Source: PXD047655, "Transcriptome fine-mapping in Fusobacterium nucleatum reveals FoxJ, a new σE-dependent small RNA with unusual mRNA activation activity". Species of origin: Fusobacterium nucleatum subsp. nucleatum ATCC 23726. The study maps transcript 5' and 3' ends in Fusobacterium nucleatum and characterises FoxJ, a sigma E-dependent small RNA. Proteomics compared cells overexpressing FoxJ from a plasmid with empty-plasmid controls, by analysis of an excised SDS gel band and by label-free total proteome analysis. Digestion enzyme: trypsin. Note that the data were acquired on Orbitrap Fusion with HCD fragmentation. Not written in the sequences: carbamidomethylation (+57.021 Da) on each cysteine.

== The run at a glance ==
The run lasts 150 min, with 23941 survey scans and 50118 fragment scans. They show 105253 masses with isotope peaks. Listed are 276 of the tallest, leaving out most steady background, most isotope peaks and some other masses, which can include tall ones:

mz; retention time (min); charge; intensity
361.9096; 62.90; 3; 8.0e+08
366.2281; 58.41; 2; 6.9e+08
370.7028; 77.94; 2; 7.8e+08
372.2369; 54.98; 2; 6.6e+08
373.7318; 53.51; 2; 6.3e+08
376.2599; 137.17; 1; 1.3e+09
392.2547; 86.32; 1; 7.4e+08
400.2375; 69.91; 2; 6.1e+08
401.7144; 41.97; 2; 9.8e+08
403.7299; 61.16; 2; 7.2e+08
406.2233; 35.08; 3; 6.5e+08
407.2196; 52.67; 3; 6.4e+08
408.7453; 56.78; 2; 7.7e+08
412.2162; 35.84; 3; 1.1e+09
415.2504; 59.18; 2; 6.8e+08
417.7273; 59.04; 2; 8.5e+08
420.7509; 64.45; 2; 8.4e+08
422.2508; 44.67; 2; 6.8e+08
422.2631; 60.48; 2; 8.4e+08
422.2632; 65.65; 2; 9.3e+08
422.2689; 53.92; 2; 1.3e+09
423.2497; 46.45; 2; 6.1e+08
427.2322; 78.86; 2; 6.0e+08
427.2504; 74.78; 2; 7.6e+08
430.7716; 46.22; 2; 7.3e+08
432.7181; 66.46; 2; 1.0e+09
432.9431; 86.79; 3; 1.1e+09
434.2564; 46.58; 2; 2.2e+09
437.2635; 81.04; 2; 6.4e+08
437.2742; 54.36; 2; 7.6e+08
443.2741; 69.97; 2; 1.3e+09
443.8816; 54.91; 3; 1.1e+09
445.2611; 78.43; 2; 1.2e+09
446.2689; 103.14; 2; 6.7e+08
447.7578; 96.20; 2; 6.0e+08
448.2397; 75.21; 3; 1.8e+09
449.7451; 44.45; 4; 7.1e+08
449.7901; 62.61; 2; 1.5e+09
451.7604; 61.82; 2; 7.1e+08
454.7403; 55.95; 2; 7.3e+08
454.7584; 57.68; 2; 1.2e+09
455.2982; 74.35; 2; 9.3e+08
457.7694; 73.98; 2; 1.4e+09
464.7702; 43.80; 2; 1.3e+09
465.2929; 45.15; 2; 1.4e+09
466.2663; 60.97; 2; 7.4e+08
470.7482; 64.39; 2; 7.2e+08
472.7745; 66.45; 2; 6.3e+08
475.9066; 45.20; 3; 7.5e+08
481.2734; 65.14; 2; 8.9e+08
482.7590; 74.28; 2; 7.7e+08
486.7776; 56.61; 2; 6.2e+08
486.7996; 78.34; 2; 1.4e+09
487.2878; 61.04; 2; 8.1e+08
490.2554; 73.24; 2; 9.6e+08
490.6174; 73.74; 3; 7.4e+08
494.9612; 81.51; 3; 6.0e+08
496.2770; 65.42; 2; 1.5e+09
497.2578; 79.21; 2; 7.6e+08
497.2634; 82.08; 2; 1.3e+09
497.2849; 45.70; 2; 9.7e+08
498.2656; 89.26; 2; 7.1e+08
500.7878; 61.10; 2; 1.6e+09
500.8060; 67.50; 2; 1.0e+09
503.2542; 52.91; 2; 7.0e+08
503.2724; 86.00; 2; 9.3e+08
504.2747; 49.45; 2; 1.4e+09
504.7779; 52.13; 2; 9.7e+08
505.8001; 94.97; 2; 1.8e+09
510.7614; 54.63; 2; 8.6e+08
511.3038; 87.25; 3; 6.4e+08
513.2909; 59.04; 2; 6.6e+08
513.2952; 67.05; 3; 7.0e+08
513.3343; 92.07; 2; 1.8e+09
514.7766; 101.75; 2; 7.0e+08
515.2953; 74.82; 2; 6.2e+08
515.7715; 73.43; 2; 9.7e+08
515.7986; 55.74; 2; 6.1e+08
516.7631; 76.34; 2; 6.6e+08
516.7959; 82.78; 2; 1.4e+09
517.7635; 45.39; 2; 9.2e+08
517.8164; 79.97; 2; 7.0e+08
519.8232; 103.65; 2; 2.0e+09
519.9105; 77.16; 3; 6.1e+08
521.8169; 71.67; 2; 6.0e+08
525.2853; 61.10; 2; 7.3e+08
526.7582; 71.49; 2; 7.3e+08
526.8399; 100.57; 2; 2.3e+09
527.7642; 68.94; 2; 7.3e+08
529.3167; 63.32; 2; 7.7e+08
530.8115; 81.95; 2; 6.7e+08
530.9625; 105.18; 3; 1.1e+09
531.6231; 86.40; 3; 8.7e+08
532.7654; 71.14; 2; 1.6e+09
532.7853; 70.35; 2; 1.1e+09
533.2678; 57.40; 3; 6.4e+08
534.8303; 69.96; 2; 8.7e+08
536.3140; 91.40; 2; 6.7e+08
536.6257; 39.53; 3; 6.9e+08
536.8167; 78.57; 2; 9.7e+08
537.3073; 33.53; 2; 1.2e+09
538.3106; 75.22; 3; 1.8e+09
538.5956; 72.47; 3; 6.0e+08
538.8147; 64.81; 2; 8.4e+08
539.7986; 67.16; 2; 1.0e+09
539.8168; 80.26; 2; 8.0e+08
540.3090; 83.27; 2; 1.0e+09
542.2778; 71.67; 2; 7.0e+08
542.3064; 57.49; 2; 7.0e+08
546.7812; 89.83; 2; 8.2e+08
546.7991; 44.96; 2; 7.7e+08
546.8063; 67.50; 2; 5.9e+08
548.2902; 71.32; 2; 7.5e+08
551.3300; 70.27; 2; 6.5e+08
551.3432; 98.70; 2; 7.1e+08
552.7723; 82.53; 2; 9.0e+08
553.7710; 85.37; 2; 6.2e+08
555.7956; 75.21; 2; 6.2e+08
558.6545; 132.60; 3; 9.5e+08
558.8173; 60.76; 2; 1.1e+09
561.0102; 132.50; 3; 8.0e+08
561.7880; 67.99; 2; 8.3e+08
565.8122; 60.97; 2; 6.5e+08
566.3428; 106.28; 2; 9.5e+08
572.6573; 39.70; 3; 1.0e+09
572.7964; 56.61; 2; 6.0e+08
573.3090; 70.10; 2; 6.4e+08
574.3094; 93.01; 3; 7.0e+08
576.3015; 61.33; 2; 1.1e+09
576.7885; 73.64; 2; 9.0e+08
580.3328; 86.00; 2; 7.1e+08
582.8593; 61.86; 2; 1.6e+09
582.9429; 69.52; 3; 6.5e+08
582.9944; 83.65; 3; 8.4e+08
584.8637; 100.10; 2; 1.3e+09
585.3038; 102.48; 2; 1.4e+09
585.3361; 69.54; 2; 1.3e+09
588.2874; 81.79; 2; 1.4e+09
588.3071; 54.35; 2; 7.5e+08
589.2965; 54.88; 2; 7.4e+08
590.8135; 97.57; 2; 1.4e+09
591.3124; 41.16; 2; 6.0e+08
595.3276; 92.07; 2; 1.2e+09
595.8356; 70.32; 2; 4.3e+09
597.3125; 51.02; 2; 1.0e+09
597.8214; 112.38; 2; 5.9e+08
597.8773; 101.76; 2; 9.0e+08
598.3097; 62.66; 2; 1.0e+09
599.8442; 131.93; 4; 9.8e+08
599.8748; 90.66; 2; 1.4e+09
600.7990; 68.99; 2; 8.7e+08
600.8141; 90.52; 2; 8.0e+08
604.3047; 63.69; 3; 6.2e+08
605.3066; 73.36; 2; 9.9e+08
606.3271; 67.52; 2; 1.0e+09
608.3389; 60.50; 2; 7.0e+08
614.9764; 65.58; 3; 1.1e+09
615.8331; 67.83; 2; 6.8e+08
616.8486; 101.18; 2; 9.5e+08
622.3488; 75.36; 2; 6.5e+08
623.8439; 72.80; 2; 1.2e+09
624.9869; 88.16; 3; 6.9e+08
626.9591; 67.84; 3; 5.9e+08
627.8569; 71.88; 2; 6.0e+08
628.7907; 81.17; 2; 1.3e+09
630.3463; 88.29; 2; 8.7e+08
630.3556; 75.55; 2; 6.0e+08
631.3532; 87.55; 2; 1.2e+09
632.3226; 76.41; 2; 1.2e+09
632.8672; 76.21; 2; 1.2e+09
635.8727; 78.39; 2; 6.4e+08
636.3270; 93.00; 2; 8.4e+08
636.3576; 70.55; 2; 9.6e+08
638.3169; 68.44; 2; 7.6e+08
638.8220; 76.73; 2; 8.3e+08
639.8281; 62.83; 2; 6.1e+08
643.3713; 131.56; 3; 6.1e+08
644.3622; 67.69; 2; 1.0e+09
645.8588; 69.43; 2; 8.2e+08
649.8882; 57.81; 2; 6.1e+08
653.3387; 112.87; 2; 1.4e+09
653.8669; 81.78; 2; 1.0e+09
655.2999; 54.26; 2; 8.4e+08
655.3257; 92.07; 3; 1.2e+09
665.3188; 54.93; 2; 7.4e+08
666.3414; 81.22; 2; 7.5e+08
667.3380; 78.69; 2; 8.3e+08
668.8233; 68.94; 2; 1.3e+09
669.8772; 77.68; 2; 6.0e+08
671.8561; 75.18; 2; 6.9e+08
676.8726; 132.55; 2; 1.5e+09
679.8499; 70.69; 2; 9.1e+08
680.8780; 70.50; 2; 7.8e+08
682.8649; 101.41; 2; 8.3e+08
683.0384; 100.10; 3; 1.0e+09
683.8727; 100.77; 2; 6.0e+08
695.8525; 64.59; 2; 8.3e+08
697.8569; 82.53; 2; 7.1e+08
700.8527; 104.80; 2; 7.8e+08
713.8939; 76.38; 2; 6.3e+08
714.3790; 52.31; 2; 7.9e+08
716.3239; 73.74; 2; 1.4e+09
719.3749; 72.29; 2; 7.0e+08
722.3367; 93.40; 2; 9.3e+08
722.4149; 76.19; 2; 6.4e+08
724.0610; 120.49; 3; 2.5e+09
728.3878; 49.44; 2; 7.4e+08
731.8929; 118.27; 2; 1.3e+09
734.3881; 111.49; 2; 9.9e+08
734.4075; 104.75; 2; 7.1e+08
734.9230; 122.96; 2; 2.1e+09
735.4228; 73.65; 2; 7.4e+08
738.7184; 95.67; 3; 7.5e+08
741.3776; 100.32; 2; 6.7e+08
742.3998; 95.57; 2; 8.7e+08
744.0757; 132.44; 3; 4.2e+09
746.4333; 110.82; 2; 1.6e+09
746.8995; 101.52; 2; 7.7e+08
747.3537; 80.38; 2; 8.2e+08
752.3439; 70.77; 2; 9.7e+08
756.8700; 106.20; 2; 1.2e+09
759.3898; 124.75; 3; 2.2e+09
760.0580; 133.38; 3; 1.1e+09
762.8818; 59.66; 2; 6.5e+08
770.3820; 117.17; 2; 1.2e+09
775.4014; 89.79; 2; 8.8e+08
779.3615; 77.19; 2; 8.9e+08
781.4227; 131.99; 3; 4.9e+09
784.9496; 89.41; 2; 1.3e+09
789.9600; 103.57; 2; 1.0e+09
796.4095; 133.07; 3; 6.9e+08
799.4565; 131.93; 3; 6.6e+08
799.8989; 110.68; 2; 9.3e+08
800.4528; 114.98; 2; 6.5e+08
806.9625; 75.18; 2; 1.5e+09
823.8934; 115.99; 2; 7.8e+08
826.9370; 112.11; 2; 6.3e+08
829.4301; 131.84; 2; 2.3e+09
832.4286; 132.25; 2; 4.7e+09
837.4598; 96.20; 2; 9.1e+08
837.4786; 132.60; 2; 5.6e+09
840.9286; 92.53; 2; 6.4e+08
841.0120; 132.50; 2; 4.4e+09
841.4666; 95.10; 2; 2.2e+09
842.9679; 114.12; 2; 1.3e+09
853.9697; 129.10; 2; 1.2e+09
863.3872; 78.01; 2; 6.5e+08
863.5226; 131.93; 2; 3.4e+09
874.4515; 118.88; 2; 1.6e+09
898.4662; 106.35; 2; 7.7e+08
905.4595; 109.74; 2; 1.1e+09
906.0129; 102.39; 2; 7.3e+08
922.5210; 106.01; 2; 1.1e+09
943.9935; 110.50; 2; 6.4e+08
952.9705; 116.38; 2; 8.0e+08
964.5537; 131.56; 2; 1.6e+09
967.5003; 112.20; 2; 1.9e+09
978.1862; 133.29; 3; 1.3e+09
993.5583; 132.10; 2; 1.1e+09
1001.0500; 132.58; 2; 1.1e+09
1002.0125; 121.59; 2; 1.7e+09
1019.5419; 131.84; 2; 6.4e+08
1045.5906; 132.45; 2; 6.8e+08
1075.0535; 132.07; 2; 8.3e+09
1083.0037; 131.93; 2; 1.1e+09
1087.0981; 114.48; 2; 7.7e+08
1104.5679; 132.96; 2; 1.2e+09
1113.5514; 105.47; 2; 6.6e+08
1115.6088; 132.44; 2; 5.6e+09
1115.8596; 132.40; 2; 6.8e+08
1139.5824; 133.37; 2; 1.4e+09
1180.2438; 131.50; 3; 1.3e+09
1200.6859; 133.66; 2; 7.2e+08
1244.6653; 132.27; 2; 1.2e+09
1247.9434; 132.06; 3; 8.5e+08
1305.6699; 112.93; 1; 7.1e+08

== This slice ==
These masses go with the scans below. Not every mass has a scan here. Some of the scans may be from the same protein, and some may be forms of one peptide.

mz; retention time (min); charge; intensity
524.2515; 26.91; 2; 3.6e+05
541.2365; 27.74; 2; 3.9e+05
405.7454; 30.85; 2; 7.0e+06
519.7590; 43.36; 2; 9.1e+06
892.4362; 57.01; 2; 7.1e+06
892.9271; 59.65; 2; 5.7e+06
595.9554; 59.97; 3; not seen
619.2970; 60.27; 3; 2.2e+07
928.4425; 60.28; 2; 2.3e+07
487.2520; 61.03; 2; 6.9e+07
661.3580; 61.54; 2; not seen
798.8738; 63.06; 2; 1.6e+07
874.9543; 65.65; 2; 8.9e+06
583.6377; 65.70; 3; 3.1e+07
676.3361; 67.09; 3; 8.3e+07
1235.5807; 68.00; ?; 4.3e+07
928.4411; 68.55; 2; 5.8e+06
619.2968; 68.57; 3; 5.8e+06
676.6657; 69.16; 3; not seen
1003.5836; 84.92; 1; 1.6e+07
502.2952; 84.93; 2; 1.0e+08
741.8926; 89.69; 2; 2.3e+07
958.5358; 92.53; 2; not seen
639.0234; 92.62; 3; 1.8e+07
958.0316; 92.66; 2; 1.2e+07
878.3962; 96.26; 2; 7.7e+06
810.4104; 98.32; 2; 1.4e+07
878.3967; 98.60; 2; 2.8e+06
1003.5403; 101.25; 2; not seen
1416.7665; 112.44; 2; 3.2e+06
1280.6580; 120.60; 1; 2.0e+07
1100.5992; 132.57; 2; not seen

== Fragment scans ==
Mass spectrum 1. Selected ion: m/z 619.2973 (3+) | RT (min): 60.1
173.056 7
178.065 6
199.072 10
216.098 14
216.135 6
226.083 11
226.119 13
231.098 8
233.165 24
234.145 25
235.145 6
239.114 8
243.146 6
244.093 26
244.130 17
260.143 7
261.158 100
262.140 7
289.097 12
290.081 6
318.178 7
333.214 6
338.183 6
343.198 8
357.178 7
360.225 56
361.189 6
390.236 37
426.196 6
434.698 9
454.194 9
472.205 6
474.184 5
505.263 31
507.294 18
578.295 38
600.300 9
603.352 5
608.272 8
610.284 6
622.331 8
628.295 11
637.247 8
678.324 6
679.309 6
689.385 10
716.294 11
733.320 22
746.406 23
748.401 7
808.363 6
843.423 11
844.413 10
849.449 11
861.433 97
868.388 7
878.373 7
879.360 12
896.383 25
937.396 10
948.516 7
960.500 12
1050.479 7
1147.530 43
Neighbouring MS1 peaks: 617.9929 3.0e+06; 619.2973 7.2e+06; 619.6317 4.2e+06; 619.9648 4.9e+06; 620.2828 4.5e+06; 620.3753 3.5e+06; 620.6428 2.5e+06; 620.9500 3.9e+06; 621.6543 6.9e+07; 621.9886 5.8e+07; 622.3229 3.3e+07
Fragment assignments: 234.145: y2 +SK, 333.214: y3 +V, 390.236: y4 +G, 505.263: y5 +D, 689.385: y7 +AL, 746.406: y8 +G, 861.433: y9 +N[Deamidated], 960.500: y10 +V, 260.143: b2 +MK, 361.189: b3 +T, 733.320: b6 +EEN, 896.383: b7 +Y, 216.135: y2-H2O, 244.130: y5-H2O++, 843.423: y9-H2O, 844.413: y9-NH3, 716.294: b6-NH3, 878.373: b7-H2O, 879.360: b7-NH3, 868.388: a7, 244.093: internal N[Deamidated]GA, 357.178: internal N[Deamidated]GAL, 474.184: internal TEEN
Leading candidate: MKTEENYVN[Deamidated]GALDGVSK
Match probability: 90%
Source protein: MORN repeat protein (HMPREF0397_1518, D5RE83)

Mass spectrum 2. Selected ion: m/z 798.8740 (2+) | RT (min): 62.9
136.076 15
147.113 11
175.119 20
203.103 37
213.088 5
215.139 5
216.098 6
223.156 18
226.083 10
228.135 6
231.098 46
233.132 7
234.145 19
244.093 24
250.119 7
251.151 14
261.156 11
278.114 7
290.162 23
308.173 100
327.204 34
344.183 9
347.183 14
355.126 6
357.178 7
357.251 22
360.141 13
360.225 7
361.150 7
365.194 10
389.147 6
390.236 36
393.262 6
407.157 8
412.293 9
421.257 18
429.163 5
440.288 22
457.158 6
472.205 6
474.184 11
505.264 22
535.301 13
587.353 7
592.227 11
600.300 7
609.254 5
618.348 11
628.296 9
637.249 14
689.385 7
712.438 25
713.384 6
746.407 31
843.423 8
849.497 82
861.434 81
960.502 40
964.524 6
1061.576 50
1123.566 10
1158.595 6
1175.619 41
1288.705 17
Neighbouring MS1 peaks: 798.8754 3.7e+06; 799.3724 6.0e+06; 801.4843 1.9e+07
Against scan 1, this peptide measures about 259.14 Da lighter. Recurring here: scan 1's y2, y4, y5, y7, y8, y9 and y10. Shifted by that mass: that scan's b6 to 474.184 (b4 here), b7 to 637.249 (b5 here).
Fragment assignments: 147.113: y1 +K, 234.145: y2 +S, 390.236: y4 +GV, 505.264: y5 +D, 618.348: y6 +L, 689.385: y7 +A, 746.407: y8 +G, 861.434: y9 +N[Deamidated], 960.502: y10 +V, 1123.566: y11 +Y, 231.098: b2 +TE, 360.141: b3 +E, 474.184: b4 +N, 637.249: b5 +Y, 365.194: y8-NH3++, 843.423: y9-H2O, 213.088: b2-H2O, 457.158: b4-NH3, 203.103: a2, 609.254: a5, 244.093: internal N[Deamidated]GA, 357.178: internal N[Deamidated]GAL, 389.147: internal ENY-H2O, 407.157: internal ENY, 136.076: imm Y
Leading candidate: TEENYVN[Deamidated]GALDGVSK
Match probability: 99%
Source protein: MORN repeat protein (HMPREF0397_1518, D5RE83)

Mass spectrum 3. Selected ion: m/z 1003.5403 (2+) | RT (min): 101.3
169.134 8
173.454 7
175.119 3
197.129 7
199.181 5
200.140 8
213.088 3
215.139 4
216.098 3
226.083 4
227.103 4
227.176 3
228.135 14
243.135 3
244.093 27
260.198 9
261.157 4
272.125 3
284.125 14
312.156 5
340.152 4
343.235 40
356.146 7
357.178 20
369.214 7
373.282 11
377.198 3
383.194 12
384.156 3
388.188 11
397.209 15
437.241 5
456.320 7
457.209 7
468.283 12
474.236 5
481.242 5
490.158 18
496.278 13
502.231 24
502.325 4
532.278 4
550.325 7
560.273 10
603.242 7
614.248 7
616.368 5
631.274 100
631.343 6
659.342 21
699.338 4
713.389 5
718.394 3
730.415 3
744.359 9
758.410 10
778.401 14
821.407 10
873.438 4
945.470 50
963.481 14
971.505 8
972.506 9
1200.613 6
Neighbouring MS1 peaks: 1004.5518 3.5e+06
Fragment assignments: none made
Leading candidate: no reliable match

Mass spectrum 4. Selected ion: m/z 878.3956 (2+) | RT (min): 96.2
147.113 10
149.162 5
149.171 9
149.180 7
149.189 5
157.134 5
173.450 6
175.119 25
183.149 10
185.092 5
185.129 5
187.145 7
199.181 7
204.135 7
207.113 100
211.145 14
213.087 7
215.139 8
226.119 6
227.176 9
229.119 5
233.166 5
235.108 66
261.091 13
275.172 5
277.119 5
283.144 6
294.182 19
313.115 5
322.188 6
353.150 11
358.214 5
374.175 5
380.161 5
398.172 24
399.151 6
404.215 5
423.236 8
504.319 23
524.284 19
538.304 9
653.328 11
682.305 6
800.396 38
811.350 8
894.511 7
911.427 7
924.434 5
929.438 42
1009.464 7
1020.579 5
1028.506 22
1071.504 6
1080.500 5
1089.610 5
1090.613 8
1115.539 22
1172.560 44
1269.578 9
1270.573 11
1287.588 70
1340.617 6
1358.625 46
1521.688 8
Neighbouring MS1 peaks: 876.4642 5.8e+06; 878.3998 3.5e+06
Fragment assignments: 175.119: y1 +R, 322.188: y2 +F, 423.236: y3 +T, 524.284: y4 +T, 653.328: y5 +E, 800.396: y6 +F, 929.438: y7 +E, 1028.506: y8 +V, 1115.539: y9 +S, 1172.560: y10 +G, 1287.588: y11 +N[Deamidated], 1358.625: y12 +A, 1521.688: y13 +Y, 235.108: b2 +SF, 398.172: b3 +Y, 911.427: y7-H2O, 1269.578: y11-H2O, 1270.573: y11-NH3, 1340.617: y12-H2O, 380.161: b3-H2O, 207.113: a2, 229.119: internal VE, 277.119: internal EF
Leading candidate: SFYAN[Deamidated]GSVEFETTFR
Match probability: 99%
Source protein: MORN repeat protein (HMPREF0397_1518, D5RE83)

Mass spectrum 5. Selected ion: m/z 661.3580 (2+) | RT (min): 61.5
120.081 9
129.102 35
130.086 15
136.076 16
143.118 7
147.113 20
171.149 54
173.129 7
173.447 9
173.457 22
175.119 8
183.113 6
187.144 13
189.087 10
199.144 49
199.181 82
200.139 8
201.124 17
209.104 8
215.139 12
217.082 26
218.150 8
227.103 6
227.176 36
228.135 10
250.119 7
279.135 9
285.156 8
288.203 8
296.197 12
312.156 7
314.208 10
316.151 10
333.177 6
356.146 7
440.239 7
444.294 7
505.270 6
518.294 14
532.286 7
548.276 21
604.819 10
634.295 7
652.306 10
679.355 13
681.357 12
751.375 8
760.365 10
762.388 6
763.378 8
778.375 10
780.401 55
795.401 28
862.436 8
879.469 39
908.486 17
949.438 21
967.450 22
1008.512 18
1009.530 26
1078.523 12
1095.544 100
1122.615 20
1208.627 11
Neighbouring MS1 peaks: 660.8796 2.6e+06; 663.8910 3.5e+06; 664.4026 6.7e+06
Fragment assignments: 147.113: y1 +K, 532.286: y4 +RND, 679.355: y5 +F, 780.401: y6 +T, 879.469: y7 +V, 440.239: y7++, 1008.512: y8 +E, 1095.544: y9 +S, 548.276: y9++, 1208.627: y10 +L, 604.819: y10++, 227.176: b2 +LL, 314.208: b3 +S, 129.102: y1-H2O, 130.086: y1-NH3, 762.388: y6-H2O, 763.378: y6-NH3, 862.436: y7-NH3, 1078.523: y9-NH3, 296.197: b3-H2O, 199.181: a2, 173.129: internal LS-CO, 183.113: internal LS-H2O, 189.087: internal SE-CO, 201.124: internal LS, 217.082: internal SE, 316.151: internal SEV, 120.081: imm F
Leading candidate: LLSEVTFRNDK
Match probability: 99%
Source protein: MORN repeat protein (HMPREF0397_1518, D5RE83)

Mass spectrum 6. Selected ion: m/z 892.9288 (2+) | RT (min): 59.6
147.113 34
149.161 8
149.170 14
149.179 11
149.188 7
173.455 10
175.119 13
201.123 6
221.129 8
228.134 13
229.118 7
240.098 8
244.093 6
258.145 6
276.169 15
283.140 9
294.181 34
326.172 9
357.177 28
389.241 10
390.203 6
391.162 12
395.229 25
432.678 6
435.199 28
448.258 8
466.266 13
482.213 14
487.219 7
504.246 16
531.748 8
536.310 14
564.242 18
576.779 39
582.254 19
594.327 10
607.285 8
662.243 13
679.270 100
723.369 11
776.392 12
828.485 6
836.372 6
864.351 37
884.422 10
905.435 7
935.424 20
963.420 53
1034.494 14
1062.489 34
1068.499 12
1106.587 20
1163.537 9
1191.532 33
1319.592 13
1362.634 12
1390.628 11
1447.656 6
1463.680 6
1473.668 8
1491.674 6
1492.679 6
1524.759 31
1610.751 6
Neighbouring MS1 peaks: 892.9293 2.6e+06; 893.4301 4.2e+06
Fragment assignments: 147.113: y1 +K, 294.181: y2 +F, 395.229: y3 +T, 466.266: y4 +A, 594.327: y5 +Q, 723.369: y6 +E, 1106.587: y10, 435.199: b3 +RYD, 564.242: b4 +E, 679.270: b5 +N[Deamidated], 864.351: b7 +GQ, 432.678: b7++, 963.420: b8 +V, 482.213: b8++, 1062.489: b9 +V, 531.748: b9++, 1191.532: b10 +E, 1319.592: b11 +Q, 1390.628: b12 +A, 1491.674: b13 +T, 448.258: y4-H2O, 1610.751: y14-H2O, 662.243: b5-NH3, 1473.668: b13-H2O, 935.424: a8, 1034.494: a9, 1163.537: a10, 1362.634: a12, 1463.680: a13, 884.422: p-NH3++, 201.123: internal VE-CO, 228.134: internal QV, 229.118: internal VE, 357.177: internal VEQ, 1492.679: b13 M+1
Leading candidate: RYDEN[Deamidated]GQVVEQATFK
Match probability: 99%
Source protein: MORN repeat protein (HMPREF0397_1518, D5RE83)

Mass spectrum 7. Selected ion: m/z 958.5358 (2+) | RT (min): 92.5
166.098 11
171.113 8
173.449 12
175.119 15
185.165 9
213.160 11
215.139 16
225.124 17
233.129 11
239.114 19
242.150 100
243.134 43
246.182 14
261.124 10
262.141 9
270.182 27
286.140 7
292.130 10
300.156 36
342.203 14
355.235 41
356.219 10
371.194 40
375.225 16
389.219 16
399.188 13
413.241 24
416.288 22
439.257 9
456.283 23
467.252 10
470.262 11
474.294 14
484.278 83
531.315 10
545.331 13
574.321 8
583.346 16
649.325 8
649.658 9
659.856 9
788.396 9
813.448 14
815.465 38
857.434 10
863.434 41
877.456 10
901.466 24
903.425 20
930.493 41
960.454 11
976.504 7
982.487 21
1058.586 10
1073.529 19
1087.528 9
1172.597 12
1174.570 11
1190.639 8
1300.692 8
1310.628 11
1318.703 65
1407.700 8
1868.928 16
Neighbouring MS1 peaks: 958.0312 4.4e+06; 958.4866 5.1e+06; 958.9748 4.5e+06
Fragment assignments: 246.182: y2 +VK, 416.288: y4 +GL, 531.315: y5 +D, 815.465: y8 +GQV, 930.493: y9 +N[Deamidated], 1058.586: y10 +K, 1318.703: y12 +PY, 659.856: y12++, 242.150: b2 +LQ, 355.235: b3 +L, 484.278: b4 +E, 1300.692: y12-H2O, 225.124: b2-NH3, 467.252: b4-NH3, 456.283: a4, 270.182: internal GLV, 286.140: internal DGL, 356.219: internal LEI, 371.194: internal QLE, 389.219: internal PYK
Leading candidate: LQLEIPYKN[Deamidated]GQVDGLVK as its M+1 isotope
Match probability: 85%
Source protein: MORN repeat protein (HMPREF0397_1518, D5RE83)

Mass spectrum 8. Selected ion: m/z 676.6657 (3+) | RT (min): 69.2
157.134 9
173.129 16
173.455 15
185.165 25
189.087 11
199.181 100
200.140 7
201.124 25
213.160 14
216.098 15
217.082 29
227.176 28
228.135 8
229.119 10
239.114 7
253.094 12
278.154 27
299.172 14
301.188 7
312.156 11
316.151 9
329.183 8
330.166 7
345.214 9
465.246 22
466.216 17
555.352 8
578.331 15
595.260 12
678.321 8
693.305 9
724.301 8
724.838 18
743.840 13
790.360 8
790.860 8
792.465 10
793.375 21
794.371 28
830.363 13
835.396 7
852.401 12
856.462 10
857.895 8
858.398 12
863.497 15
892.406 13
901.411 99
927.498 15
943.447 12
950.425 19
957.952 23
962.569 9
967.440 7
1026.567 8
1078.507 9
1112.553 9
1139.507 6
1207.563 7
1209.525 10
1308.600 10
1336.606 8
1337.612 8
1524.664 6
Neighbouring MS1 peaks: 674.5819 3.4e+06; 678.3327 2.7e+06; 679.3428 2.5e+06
Against scan 5, this peptide measures about 706.27 Da heavier. Shared peaks include scan 5's b2. Moved by the same mass, divided by the ion's charge: scan 5's y7++ to 793.375 (y13++ here), y9++ to 901.411 (y15++ here), y10++ to 957.952 (y16++ here).
Fragment assignments: 278.154: y2 +MK, 466.216: y4 +GM, 595.260: y5 +E, 724.301: y6 +E, 852.401: y7 +K, 743.840: y12++, 793.375: y13++ +V, 857.895: y14++ +E, 901.411: y15++ +S, 957.952: y16++ +L, 227.176: b2 +LL, 892.406: y15-H2O++, 199.181: a2, 173.129: internal LS-CO, 189.087: internal SE-CO, 201.124: internal LS, 217.082: internal SE, 229.119: internal EV, 312.156: internal LSE-H2O, 316.151: internal SEV, 330.166: internal LSE, 858.398: y14++ M+1
Leading candidate: LLSEVTFRN[Deamidated]DKEEGMMK
Match probability: 95%
Source protein: MORN repeat protein (HMPREF0397_1518, D5RE83)

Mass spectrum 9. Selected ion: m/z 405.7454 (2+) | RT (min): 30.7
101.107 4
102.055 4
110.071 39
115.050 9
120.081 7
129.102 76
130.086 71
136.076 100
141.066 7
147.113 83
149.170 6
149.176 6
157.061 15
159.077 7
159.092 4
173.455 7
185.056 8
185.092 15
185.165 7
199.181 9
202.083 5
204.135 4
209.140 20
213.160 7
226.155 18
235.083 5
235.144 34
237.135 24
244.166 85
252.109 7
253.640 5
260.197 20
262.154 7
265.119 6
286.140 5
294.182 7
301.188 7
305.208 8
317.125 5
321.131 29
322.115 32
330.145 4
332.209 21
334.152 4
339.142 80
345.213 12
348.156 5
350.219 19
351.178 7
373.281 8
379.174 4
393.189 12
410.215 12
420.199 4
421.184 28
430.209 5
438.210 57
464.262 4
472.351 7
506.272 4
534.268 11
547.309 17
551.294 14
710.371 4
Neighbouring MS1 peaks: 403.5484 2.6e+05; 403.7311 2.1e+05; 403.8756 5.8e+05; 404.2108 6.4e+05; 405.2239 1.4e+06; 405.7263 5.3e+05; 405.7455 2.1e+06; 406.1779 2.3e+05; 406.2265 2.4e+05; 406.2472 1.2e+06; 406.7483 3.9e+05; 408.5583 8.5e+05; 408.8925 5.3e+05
Fragment assignments: 147.113: y1 +K, 260.197: y2 +I, 373.281: y3 +I, 472.351: y4 +V, 305.208: y5++ +H, 202.083: b2 +SN, 339.142: b3 +H, 438.210: b4 +V, 551.294: b5 +I, 129.102: y1-H2O, 130.086: y1-NH3, 185.056: b2-NH3, 321.131: b3-H2O, 322.115: b3-NH3, 420.199: b4-H2O, 421.184: b4-NH3, 534.268: b5-NH3, 410.215: a4, 185.165: internal VI-CO, 209.140: internal HV-CO, 213.160: internal VI, 237.135: internal HV, 252.109: internal NH, 350.219: internal HVI, 351.178: internal NHV, 464.262: internal NHVI, 101.107: imm K, 110.071: imm H
Leading candidate: SNHVIIK
Match probability: 99%
Source protein: Probable septum site-determining protein MinC (minC, Q8RGV2)

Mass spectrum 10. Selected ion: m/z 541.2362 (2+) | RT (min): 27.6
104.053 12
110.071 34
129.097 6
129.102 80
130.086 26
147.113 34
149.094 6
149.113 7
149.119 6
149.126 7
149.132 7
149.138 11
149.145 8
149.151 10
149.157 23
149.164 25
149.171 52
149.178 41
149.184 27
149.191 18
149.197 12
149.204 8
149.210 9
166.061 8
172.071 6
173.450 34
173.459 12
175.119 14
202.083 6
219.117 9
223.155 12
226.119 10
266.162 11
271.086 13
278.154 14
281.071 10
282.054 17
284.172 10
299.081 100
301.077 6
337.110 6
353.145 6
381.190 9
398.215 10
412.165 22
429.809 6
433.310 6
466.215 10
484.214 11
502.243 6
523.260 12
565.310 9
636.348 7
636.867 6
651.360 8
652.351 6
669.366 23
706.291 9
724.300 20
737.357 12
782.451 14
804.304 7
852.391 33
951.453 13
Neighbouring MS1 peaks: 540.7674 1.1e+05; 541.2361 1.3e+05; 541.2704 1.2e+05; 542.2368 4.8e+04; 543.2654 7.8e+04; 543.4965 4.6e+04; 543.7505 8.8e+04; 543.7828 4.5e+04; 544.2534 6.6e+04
Relative to scan 8, this peptide measures about 946.52 Da lighter. Shared peaks include scan 8's y2, y4, y6 and y7.
Fragment assignments: 147.113: y1 +K, 278.154: y2 +M, 466.215: y4 +GM, 724.300: y6 +EE, 852.391: y7 +K, 484.214: y8++ +D, 129.102: y1-H2O, 130.086: y1-NH3, 706.291: y6-H2O, 202.083: a2, 104.053: imm M
Leading candidate: NDKEEGMMK
Match probability: 99%
Source protein: MORN repeat protein (HMPREF0397_1518, D5RE83)

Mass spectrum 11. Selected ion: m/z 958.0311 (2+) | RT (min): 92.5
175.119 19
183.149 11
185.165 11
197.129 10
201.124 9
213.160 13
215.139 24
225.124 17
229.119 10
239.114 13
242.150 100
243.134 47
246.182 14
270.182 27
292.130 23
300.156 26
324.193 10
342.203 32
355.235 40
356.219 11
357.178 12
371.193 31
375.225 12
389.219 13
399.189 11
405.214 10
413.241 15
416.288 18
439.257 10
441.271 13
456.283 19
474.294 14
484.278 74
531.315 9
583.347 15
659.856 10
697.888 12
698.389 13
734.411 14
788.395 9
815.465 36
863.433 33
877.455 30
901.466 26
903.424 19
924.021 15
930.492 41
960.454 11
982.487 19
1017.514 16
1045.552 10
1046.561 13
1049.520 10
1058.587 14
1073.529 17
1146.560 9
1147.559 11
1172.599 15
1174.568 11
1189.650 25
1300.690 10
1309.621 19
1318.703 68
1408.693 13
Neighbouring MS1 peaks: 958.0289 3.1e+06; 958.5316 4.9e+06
Fragment assignments: 246.182: y2 +VK, 416.288: y4 +GL, 531.315: y5 +D, 815.465: y8 +GQV, 930.492: y9 +N[Deamidated], 1058.587: y10 +K, 1318.703: y12 +PY, 659.856: y12++, 242.150: b2 +LQ, 355.235: b3 +L, 484.278: b4 +E, 1300.690: y12-H2O, 225.124: b2-NH3, 456.283: a4, 270.182: internal GLV, 356.219: internal LEI, 371.193: internal QLE, 389.219: internal PYK
Leading candidate: LQLEIPYKN[Deamidated]GQVDGLVK
Match probability: 99%
Source protein: MORN repeat protein (HMPREF0397_1518, D5RE83)

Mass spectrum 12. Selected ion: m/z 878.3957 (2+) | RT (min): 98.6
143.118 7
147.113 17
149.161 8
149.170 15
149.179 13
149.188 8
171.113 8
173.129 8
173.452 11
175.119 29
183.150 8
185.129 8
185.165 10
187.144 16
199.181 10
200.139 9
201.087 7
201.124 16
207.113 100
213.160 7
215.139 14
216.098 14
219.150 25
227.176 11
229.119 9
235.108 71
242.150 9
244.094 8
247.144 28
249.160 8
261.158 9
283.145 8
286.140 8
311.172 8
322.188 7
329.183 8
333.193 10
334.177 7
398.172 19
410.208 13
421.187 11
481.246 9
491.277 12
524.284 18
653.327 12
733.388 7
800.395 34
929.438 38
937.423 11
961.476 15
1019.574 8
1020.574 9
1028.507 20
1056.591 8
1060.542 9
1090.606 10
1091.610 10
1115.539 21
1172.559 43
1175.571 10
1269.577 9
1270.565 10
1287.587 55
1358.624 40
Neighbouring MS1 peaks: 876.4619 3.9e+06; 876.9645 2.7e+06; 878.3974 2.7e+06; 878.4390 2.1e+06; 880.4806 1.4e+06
Same precursor as scan 4, but 2 min later. The peaks in common include that scan's y5, y6, y7, y8, y9, y10, y11 and y12.
Fragment assignments: 175.119: y1 +R, 322.188: y2 +F, 524.284: y4 +TT, 653.327: y5 +E, 800.395: y6 +F, 929.438: y7 +E, 1028.507: y8 +V, 1115.539: y9 +S, 1172.559: y10 +G, 1287.587: y11 +N[Deamidated], 1358.624: y12 +A, 235.108: b2 +SF, 398.172: b3 +Y, 1269.577: y11-H2O, 1270.565: y11-NH3, 207.113: a2, 201.124: internal VE-CO, 229.119: internal VE, 244.094: internal AN[Deamidated]G
Leading candidate: SFYAN[Deamidated]GSVEFETTFR
Match probability: 99%
Source protein: MORN repeat protein (HMPREF0397_1518, D5RE83)

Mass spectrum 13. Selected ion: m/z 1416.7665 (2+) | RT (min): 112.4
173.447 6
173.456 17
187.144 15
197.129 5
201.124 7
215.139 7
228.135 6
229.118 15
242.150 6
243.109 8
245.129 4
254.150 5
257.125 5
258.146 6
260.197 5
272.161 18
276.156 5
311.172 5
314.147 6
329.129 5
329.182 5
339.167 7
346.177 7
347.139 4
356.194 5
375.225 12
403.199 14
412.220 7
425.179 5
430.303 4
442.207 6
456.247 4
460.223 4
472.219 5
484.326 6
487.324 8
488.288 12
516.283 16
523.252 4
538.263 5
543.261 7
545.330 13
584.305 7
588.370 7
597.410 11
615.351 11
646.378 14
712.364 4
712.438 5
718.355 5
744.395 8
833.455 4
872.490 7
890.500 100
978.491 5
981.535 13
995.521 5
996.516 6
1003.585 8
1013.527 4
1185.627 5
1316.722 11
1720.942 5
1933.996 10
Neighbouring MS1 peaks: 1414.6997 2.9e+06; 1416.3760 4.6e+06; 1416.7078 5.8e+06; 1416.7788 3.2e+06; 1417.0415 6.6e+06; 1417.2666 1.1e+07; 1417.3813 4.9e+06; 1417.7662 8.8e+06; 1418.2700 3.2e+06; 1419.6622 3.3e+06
Fragment assignments: 276.156: y2 +EK, 375.225: y3 +V, 545.330: y5 +GI, 646.378: y6 +T, 890.500: y8 +PF, 1003.585: y9 +I, 1316.722: y12 +GQQ, 1720.942: y15 +YLQ, 229.118: b2 +VE, 456.247: b4 +LN, 584.305: b5 +Q, 712.364: b6 +Q, 1013.527: b9 +TSL, 258.146: y2-H2O, 872.490: y8-H2O, 995.521: b9-H2O, 201.124: a2, 228.135: internal LN, 242.150: internal LQ, 243.109: internal NQ, 245.129: internal PF, 254.150: internal TGI-H2O, 257.125: internal QQ, 272.161: internal TGI, 314.147: internal QGQ, 346.177: internal PFT, 356.194: internal LNQ, 403.199: internal PFTG, 442.207: internal QGQQ, 472.219: internal NQQT, 516.283: internal PFTGI, 615.351: internal PFTGIV
Leading candidate: VELNQQTSLVYLQGQQIPFTGIVEK
Match probability: 99%
Source protein: MORN repeat protein (HMPREF0397_1518, D5RE83)

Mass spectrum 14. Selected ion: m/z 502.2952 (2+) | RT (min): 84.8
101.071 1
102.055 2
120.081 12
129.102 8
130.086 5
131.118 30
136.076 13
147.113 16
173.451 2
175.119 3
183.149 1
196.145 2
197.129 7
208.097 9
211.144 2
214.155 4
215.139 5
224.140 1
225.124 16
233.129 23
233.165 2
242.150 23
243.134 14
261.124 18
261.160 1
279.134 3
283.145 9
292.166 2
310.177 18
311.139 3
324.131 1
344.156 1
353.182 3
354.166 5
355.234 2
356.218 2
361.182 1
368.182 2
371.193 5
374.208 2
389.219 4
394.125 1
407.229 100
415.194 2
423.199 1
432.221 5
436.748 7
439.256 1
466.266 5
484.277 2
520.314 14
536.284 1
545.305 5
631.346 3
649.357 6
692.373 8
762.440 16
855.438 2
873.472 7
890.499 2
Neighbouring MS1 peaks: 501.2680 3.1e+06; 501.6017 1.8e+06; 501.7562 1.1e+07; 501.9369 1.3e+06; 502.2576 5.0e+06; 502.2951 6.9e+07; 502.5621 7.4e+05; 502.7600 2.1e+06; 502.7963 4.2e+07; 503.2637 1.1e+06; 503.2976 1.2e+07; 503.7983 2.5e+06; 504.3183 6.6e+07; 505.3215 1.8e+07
Compared with scan 11, the neutral mass is about 911.47 Da lighter. Recurring here: that scan's b2, b3 and b4. Shifted by that mass: that scan's y10 to 147.113 (y1 here), y12 to 407.229 (y3 here).
Fragment assignments: 147.113: y1 +K, 310.177: y2 +Y, 407.229: y3 +P, 520.314: y4 +I, 649.357: y5 +E, 762.440: y6 +L, 890.499: y7 +Q, 242.150: b2 +LQ, 355.234: b3 +L, 484.277: b4 +E, 129.102: y1-H2O, 130.086: y1-NH3, 292.166: y2-H2O, 389.219: y3-H2O, 631.346: y5-H2O, 873.472: y7-NH3, 436.748: y7-H2O++, 224.140: b2-H2O, 225.124: b2-NH3, 466.266: b4-H2O, 214.155: a2, 183.149: internal IP-CO, 211.144: internal IP, 215.139: internal LE-CO, 233.129: internal PY-CO, 243.134: internal LE, 261.124: internal PY, 353.182: internal QLE-H2O, 356.218: internal LEI, 371.193: internal QLE, 374.208: internal IPY, 101.071: imm Q, 102.055: imm E, 136.076: imm Y
Leading candidate: LQLEIPYK
Match probability: 99%
Source protein: MORN repeat protein (HMPREF0397_1518, D5RE83)
Further peaks fit a co-eluting peptide: FYFLAGER [z=2] - 175.119: y1, 311.139: b2, 361.182: y3, 432.221: y4, 545.305: y5, 692.373: y6, 855.438: y7

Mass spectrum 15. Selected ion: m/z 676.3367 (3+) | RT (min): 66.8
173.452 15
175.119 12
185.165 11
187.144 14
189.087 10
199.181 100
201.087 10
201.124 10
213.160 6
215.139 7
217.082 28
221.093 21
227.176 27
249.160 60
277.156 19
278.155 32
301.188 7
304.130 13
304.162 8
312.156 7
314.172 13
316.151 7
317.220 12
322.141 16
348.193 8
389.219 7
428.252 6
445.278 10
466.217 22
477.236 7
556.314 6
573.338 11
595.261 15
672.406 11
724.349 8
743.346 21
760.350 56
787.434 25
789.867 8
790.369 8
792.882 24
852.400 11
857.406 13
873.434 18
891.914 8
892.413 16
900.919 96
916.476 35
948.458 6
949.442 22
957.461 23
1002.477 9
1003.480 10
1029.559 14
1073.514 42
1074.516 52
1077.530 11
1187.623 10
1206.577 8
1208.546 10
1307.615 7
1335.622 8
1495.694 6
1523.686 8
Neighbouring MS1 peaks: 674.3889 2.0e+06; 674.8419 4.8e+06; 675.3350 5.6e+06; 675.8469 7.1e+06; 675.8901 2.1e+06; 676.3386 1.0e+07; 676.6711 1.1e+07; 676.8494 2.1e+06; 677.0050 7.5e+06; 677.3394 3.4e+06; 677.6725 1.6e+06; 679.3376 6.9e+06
Relative to scan 8, this peptide measures about 0.99 Da lighter. Recurring here: that scan's b2, y2, y4, y5 and y7. Moved by the same mass, divided by the ion's charge: that scan's y12++ to 743.346, y13++ to 792.882, y14++ to 857.406, y15++ to 900.919, y16++ to 957.461.
Fragment assignments: 278.155: y2 +MK, 466.217: y4 +GM, 595.261: y5 +E, 852.400: y7 +KE, 743.346: y12++, 792.882: y13++ +V, 857.406: y14++ +E, 900.919: y15++ +S, 957.461: y16++ +L, 227.176: b2 +LL, 891.914: y15-H2O++, 892.413: y15-NH3++, 948.458: y16-H2O++, 199.181: a2, 316.151: internal SEV
Leading candidate: LLSEVTFRNDKEEGMMK
Match probability: 99%
Source protein: MORN repeat protein (HMPREF0397_1518, D5RE83)
Further peaks fit a co-eluting peptide: YIAELPTEEER [z=2] - 175.119: y1, 277.156: b2, 304.162: y2, 348.193: b3, 477.236: b4, 760.350: y6, 873.434: y7, 1002.477: y8, 1073.514: y9

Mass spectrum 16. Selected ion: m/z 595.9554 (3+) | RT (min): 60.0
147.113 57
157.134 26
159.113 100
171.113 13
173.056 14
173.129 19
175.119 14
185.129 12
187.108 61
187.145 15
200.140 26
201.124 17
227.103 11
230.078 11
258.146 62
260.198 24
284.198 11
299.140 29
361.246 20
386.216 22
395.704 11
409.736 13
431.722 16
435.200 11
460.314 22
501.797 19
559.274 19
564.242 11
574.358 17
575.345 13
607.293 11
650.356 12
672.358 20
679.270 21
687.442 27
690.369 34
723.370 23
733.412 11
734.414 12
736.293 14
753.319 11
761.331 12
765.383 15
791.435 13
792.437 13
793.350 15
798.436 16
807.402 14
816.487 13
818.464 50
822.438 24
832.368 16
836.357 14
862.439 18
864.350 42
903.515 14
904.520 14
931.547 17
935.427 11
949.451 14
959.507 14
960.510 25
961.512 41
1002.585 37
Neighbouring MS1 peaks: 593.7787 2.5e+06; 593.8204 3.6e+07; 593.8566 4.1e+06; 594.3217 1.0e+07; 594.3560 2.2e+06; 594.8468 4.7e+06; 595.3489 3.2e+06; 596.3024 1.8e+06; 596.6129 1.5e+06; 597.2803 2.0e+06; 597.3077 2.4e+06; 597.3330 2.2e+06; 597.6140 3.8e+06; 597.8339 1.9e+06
Fragment assignments: 147.113: y1 +K, 723.370: y6, 822.438: y7 +V, 435.200: b3 +RYD, 564.242: b4 +E, 679.270: b5 +N[Deamidated], 736.293: b6 +G, 864.350: b7 +Q, 836.357: a7
Leading candidate: RYDEN[Deamidated]GQVVEQATFK as its M+1 isotope
Match probability: 35%
Source protein: MORN repeat protein (HMPREF0397_1518, D5RE83), if the peptide is right

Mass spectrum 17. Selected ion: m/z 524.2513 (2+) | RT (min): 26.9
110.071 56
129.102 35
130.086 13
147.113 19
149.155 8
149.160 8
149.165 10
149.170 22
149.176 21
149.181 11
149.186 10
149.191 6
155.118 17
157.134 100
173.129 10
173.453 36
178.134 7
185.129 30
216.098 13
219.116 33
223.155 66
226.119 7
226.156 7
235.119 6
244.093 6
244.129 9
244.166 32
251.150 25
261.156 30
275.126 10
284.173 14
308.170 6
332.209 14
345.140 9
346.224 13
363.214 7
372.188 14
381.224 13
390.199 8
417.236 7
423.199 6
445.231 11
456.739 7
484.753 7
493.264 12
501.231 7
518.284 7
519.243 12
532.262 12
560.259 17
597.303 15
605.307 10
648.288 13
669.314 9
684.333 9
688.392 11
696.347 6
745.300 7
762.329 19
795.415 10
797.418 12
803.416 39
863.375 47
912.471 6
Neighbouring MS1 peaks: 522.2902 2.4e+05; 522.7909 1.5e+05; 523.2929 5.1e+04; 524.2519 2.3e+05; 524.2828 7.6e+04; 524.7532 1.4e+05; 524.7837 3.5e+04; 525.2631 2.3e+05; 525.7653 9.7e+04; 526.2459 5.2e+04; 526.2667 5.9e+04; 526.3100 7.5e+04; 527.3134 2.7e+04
Fragment assignments: 147.113: y1 +K, 261.156: y2 +N, 390.199: y3 +E, 519.243: y4 +E, 648.288: y5 +E, 762.329: y6 +N, 863.375: y7 +T, 185.129: b2 +AL, 129.102: y1-H2O, 130.086: y1-NH3, 244.129: y2-NH3, 372.188: y3-H2O, 501.231: y4-H2O, 745.300: y6-NH3, 157.134: a2, 345.140: internal TNE
Leading candidate: ALTNEEENK
Match probability: 99%
Source protein: Probable septum site-determining protein MinC (minC, Q8RGV2)

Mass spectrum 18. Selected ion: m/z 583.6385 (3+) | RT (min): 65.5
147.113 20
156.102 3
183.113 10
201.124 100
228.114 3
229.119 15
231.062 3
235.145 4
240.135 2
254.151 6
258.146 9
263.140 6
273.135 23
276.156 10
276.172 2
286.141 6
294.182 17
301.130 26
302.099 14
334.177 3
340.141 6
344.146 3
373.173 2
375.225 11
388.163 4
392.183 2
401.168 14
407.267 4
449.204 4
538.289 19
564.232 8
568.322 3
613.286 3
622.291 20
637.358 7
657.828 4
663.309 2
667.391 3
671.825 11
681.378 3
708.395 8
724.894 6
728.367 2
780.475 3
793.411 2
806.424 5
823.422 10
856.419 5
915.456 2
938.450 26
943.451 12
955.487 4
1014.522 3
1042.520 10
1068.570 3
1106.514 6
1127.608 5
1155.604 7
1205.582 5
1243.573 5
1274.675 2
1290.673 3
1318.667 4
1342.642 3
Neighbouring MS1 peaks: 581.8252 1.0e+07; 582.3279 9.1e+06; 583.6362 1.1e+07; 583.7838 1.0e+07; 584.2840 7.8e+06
Fragment assignments: 147.113: y1 +K, 294.182: y2 +F, 407.267: y3 +L, 681.378: y12++, 724.894: y13++ +S, 806.424: y14++ +Y, 301.130: b2 +HY, 388.163: b3 +S, 1243.573: b11, 622.291: b11++, 1342.642: b12 +V, 671.825: b12++, 728.367: b13++ +L, 276.172: y2-H2O, 613.286: b11-H2O++, 663.309: b12-NH3++, 273.135: a2
Leading candidate: HYSPSGRVETEVLFK
Match probability: 99%
Source protein: MORN repeat protein (HMPREF0397_1518, D5RE83)
Further peaks fit a co-eluting peptide: DLDDAVYVEK [z=2] - 229.119: b2, 276.156: y2, 344.146: b3, 375.225: y3, 538.289: y4, 637.358: y5, 708.395: y6, 823.422: y7, 938.450: y8

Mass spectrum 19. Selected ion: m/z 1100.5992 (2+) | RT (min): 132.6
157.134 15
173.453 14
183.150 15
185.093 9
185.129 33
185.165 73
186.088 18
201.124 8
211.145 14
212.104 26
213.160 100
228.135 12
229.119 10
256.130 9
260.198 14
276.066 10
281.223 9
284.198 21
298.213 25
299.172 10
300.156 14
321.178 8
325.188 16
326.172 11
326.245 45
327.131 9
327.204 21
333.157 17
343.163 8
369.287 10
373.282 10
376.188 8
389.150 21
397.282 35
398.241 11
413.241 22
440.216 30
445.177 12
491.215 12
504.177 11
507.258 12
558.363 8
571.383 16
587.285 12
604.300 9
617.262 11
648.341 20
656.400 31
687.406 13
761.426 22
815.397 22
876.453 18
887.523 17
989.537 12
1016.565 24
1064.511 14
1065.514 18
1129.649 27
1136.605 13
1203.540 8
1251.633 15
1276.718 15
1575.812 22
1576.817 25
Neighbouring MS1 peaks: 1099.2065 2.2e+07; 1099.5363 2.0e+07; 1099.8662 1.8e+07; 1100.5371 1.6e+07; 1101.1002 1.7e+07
Fragment assignments: 260.198: y2 +LK, 373.282: y3 +I, 648.341: y5 +CD, 761.426: y6 +I, 876.453: y7 +D, 989.537: y8 +L, 1136.605: y9 +F, 1251.633: y10 +D, 1575.812: y13 +PNI, 213.160: b2 +LV, 326.245: b3 +I, 397.282: b4 +A, 185.165: a2, 369.287: a4, 284.198: internal VIA, 298.213: internal IAL, 300.156: internal ALD, 325.188: internal PNI, 326.172: internal LDP, 327.131: internal DPN, 343.163: internal NID, 376.188: internal IDF, 389.150: internal DIC, 413.241: internal IALD, 440.216: internal LDPN, 491.215: internal DFLD, 504.177: internal DICD, 587.285: internal PNIDF, 1576.817: y13 M+1
Leading candidate: LVIALDPNIDFLDICDILK
Match probability: 50%
Other contenders: LVIALNPDIDFLDLCDILK (45%)
Source protein: Probable septum site-determining protein MinC (minC, Q8RGV2), if the peptide is right

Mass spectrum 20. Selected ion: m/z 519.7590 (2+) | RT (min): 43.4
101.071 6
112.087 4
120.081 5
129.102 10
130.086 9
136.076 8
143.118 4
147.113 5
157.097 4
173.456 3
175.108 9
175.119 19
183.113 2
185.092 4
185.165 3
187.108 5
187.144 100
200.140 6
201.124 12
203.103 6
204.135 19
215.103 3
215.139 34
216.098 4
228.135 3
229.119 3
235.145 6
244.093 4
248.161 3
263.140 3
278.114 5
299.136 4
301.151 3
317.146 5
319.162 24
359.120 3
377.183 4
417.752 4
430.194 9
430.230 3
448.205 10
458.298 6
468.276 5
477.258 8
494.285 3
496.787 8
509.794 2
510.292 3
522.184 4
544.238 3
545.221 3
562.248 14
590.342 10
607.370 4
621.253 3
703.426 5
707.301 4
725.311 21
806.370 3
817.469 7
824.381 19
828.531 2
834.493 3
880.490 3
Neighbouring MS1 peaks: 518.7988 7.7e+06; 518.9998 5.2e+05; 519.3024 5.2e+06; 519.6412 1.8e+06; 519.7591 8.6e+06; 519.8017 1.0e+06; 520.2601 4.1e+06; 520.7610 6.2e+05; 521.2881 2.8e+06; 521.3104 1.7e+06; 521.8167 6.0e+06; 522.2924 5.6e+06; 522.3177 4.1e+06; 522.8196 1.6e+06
Fragment assignments: 147.113: y1 +K, 204.135: y2 +G, 319.162: y3 +N[Deamidated], 448.205: y4 +E, 562.248: y5 +N, 725.311: y6 +Y, 824.381: y7 +V, 215.139: b2 +TL, 129.102: y1-H2O, 130.086: y1-NH3, 187.108: y2-NH3, 301.151: y3-H2O, 430.194: y4-H2O, 544.238: y5-H2O, 545.221: y5-NH3, 707.301: y6-H2O, 806.370: y7-H2O, 187.144: a2, 216.098: internal NE-CO, 235.145: internal VY-CO, 244.093: internal NE, 263.140: internal VY, 278.114: internal YN, 359.120: internal NEN[Deamidated], 377.183: internal VYN, 522.184: internal YNEN[Deamidated], 136.076: imm Y
Leading candidate: TLVYNEN[Deamidated]GK
Match probability: 99%
Source protein: MORN repeat protein (HMPREF0397_1518, D5RE83)

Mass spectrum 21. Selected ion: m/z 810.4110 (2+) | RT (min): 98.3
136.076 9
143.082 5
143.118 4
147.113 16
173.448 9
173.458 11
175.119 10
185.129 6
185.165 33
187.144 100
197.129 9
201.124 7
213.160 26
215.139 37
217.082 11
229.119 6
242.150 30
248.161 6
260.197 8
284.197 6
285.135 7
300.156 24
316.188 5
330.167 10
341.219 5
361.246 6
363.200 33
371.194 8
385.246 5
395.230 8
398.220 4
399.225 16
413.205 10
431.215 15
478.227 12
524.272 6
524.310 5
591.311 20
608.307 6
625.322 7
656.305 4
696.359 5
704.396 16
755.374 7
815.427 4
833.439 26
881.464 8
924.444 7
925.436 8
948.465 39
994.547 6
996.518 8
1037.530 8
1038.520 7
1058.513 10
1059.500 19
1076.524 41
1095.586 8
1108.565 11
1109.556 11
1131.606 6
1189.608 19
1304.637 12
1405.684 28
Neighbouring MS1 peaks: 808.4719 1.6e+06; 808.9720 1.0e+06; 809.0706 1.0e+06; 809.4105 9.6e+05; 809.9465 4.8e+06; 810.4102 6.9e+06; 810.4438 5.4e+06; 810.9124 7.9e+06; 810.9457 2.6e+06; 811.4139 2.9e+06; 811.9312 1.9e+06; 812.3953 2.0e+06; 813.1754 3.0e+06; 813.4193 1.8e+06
Fragment assignments: 175.119: y1 +R, 363.200: y3 +ST, 478.227: y4 +D, 591.311: y5 +L, 704.396: y6 +I, 833.439: y7 +E, 948.465: y8 +D, 1076.524: y9 +Q, 1189.608: y10 +I, 1304.637: y11 +D, 1405.684: y12 +T, 215.139: b2 +TI, 316.188: b3 +T, 431.215: b4 +D, 815.427: y7-H2O, 1058.513: y9-H2O, 1059.500: y9-NH3, 197.129: b2-H2O, 413.205: b4-H2O, 187.144: a2, 201.124: internal DI-CO, 217.082: internal TD, 229.119: internal DI, 330.167: internal ITD
Leading candidate: TITDIQDEILDSTR
Match probability: 99%
Source protein: Probable septum site-determining protein MinC (minC, Q8RGV2)
Further peaks fit a co-eluting peptide: AAVVFHIEEVYTLK [z=2] - 143.082: b2, 147.113: y1, 242.150: b3, 260.197: y2, 341.219: b4, 361.246: y3, 524.310: y4, 881.464: y7, 994.547: y8, 996.518: b9, 1095.586: b10, 1131.606: y9

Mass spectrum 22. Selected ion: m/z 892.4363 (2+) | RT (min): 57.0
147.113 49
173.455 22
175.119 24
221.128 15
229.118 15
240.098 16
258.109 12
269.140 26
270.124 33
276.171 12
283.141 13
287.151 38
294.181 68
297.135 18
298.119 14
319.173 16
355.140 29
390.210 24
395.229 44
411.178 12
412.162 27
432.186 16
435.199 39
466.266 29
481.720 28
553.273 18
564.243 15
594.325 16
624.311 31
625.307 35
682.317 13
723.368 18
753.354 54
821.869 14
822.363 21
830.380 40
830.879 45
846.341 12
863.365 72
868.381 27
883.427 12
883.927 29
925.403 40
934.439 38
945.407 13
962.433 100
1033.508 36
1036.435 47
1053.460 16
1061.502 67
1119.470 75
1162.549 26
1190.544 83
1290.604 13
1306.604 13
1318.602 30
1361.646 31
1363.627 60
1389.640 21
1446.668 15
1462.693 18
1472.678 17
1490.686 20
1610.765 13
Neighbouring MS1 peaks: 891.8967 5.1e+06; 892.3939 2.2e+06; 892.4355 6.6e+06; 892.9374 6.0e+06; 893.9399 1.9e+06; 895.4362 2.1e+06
Compared with scan 6, the neutral mass is about 0.99 Da lighter. Recurring here: that scan's b3, b4, y1, y2, y3, y4, y5 and y6. Moved by the same mass, divided by the ion's charge: that scan's b7 to 863.365, b7++ to 432.186, b8 to 962.433, b8++ to 481.720, b9 to 1061.502.
Fragment assignments: 147.113: y1 +K, 294.181: y2 +F, 395.229: y3 +T, 466.266: y4 +A, 594.325: y5 +Q, 723.368: y6 +E, 435.199: b3 +RYD, 564.243: b4 +E, 863.365: b7 +NGQ, 432.186: b7++, 962.433: b8 +V, 481.720: b8++, 1061.502: b9 +V, 1190.544: b10 +E, 1318.602: b11 +Q, 1389.640: b12 +A, 1490.686: b13 +T, 276.171: y2-H2O, 846.341: b7-NH3, 945.407: b8-NH3, 1472.678: b13-H2O, 934.439: a8, 1033.508: a9, 1162.549: a10, 1290.604: a11, 1361.646: a12, 1462.693: a13, 883.427: p-H2O++, 883.927: p-NH3++, 229.118: internal VE, 240.098: internal EQ-H2O, 258.109: internal EQ
Leading candidate: RYDENGQVVEQATFK
Match probability: 99%
Source protein: MORN repeat protein (HMPREF0397_1518, D5RE83)

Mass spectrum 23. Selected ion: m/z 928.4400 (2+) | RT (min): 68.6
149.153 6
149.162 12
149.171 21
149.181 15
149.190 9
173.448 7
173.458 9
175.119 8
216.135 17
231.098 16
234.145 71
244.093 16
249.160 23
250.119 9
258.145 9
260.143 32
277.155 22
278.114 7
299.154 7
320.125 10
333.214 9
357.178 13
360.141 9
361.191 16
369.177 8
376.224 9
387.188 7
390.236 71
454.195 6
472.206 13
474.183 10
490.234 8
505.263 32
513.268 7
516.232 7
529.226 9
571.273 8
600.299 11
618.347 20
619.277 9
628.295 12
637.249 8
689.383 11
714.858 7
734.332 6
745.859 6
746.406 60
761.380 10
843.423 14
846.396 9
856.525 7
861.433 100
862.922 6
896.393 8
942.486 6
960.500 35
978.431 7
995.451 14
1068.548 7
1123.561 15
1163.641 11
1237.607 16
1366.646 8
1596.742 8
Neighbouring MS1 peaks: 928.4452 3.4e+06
Same neutral mass as scan 1, at another charge, but 8 min later. Shared peaks include that scan's y2, y3, y4, y5, y7, y8, y9 and y10.
Fragment assignments: 234.145: y2 +SK, 333.214: y3 +V, 390.236: y4 +G, 505.263: y5 +D, 618.347: y6 +L, 689.383: y7 +A, 746.406: y8 +G, 861.433: y9 +N[Deamidated], 960.500: y10 +V, 1123.561: y11 +Y, 1237.607: y12 +N, 1366.646: y13 +E, 1596.742: y15 +TE, 862.922: y16++ +K, 260.143: b2 +MK, 361.191: b3 +T, 490.234: b4 +E, 619.277: b5 +E, 995.451: b8 +NYV, 216.135: y2-H2O, 843.423: y9-H2O, 942.486: y10-H2O, 978.431: b8-NH3, 231.098: internal TE, 244.093: internal EN, 250.119: internal NY-CO, 278.114: internal NY, 357.178: internal N[Deamidated]GAL, 360.141: internal TEE, 474.183: internal TEEN
Leading candidate: MKTEENYVN[Deamidated]GALDGVSK
Match probability: 99%
Source protein: MORN repeat protein (HMPREF0397_1518, D5RE83)

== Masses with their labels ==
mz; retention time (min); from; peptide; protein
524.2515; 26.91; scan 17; ALTNEEENK; minC
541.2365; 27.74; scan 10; NDKEEGMMK; MORN repeat protein (D5RE83)
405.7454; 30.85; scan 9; SNHVIIK; minC
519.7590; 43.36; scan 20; TLVYNEN[Deamidated]GK; MORN repeat protein (D5RE83)
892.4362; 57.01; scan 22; RYDENGQVVEQATFK; MORN repeat protein (D5RE83)
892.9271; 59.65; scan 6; RYDEN[Deamidated]GQVVEQATFK; MORN repeat protein (D5RE83)
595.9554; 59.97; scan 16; RYDEN[Deamidated]GQVVEQATFK as its M+1 isotope (only a guess); MORN repeat protein (D5RE83), if the peptide is right
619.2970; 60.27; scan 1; MKTEENYVN[Deamidated]GALDGVSK; MORN repeat protein (D5RE83)
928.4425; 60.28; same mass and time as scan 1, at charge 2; MKTEENYVN[Deamidated]GALDGVSK; MORN repeat protein (D5RE83)
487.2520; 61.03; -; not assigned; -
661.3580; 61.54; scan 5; LLSEVTFRNDK; MORN repeat protein (D5RE83)
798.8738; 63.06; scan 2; TEENYVN[Deamidated]GALDGVSK; MORN repeat protein (D5RE83)
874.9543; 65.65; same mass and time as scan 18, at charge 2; HYSPSGRVETEVLFK; MORN repeat protein (D5RE83)
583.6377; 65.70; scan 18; HYSPSGRVETEVLFK; MORN repeat protein (D5RE83)
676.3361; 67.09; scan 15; LLSEVTFRNDKEEGMMK; MORN repeat protein (D5RE83)
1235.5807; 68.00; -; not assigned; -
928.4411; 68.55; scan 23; MKTEENYVN[Deamidated]GALDGVSK; MORN repeat protein (D5RE83)
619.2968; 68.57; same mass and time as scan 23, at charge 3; MKTEENYVN[Deamidated]GALDGVSK; MORN repeat protein (D5RE83)
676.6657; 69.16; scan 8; LLSEVTFRN[Deamidated]DKEEGMMK; MORN repeat protein (D5RE83)
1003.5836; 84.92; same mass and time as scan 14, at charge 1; LQLEIPYK; MORN repeat protein (D5RE83)
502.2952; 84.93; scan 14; LQLEIPYK; MORN repeat protein (D5RE83)
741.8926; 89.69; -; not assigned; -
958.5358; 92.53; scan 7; LQLEIPYKN[Deamidated]GQVDGLVK as its M+1 isotope; MORN repeat protein (D5RE83)
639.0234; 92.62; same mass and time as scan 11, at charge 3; LQLEIPYKN[Deamidated]GQVDGLVK; MORN repeat protein (D5RE83)
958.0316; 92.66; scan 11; LQLEIPYKN[Deamidated]GQVDGLVK; MORN repeat protein (D5RE83)
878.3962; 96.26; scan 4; SFYAN[Deamidated]GSVEFETTFR; MORN repeat protein (D5RE83)
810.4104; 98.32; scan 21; TITDIQDEILDSTR; minC
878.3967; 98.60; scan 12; SFYAN[Deamidated]GSVEFETTFR; MORN repeat protein (D5RE83)
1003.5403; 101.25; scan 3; not assigned; -
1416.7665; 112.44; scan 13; VELNQQTSLVYLQGQQIPFTGIVEK; MORN repeat protein (D5RE83)
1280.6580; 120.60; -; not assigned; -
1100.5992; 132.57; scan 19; LVIALDPNIDFLDICDILK (uncertain); minC, if the peptide is right

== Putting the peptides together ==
- Scans 1, 2, 4, 5, 6, 7, 8, 10, 11, 12, 13, 14, 15, 18, 20, 22 and 23: 12 peptides of MORN repeat protein (HMPREF0397_1518, D5RE83). These scans cover residues 29-53, 75-115, 125-139, 180-196 and 204-235 of its 243 residues. Scan 16 may belong here too.
- Scans 9, 17 and 21: 3 peptides of Probable septum site-determining protein MinC (minC, Q8RGV2). These scans cover residues 2-8, 55-63 and 180-193 of its 216 residues. Scan 19 may belong here too.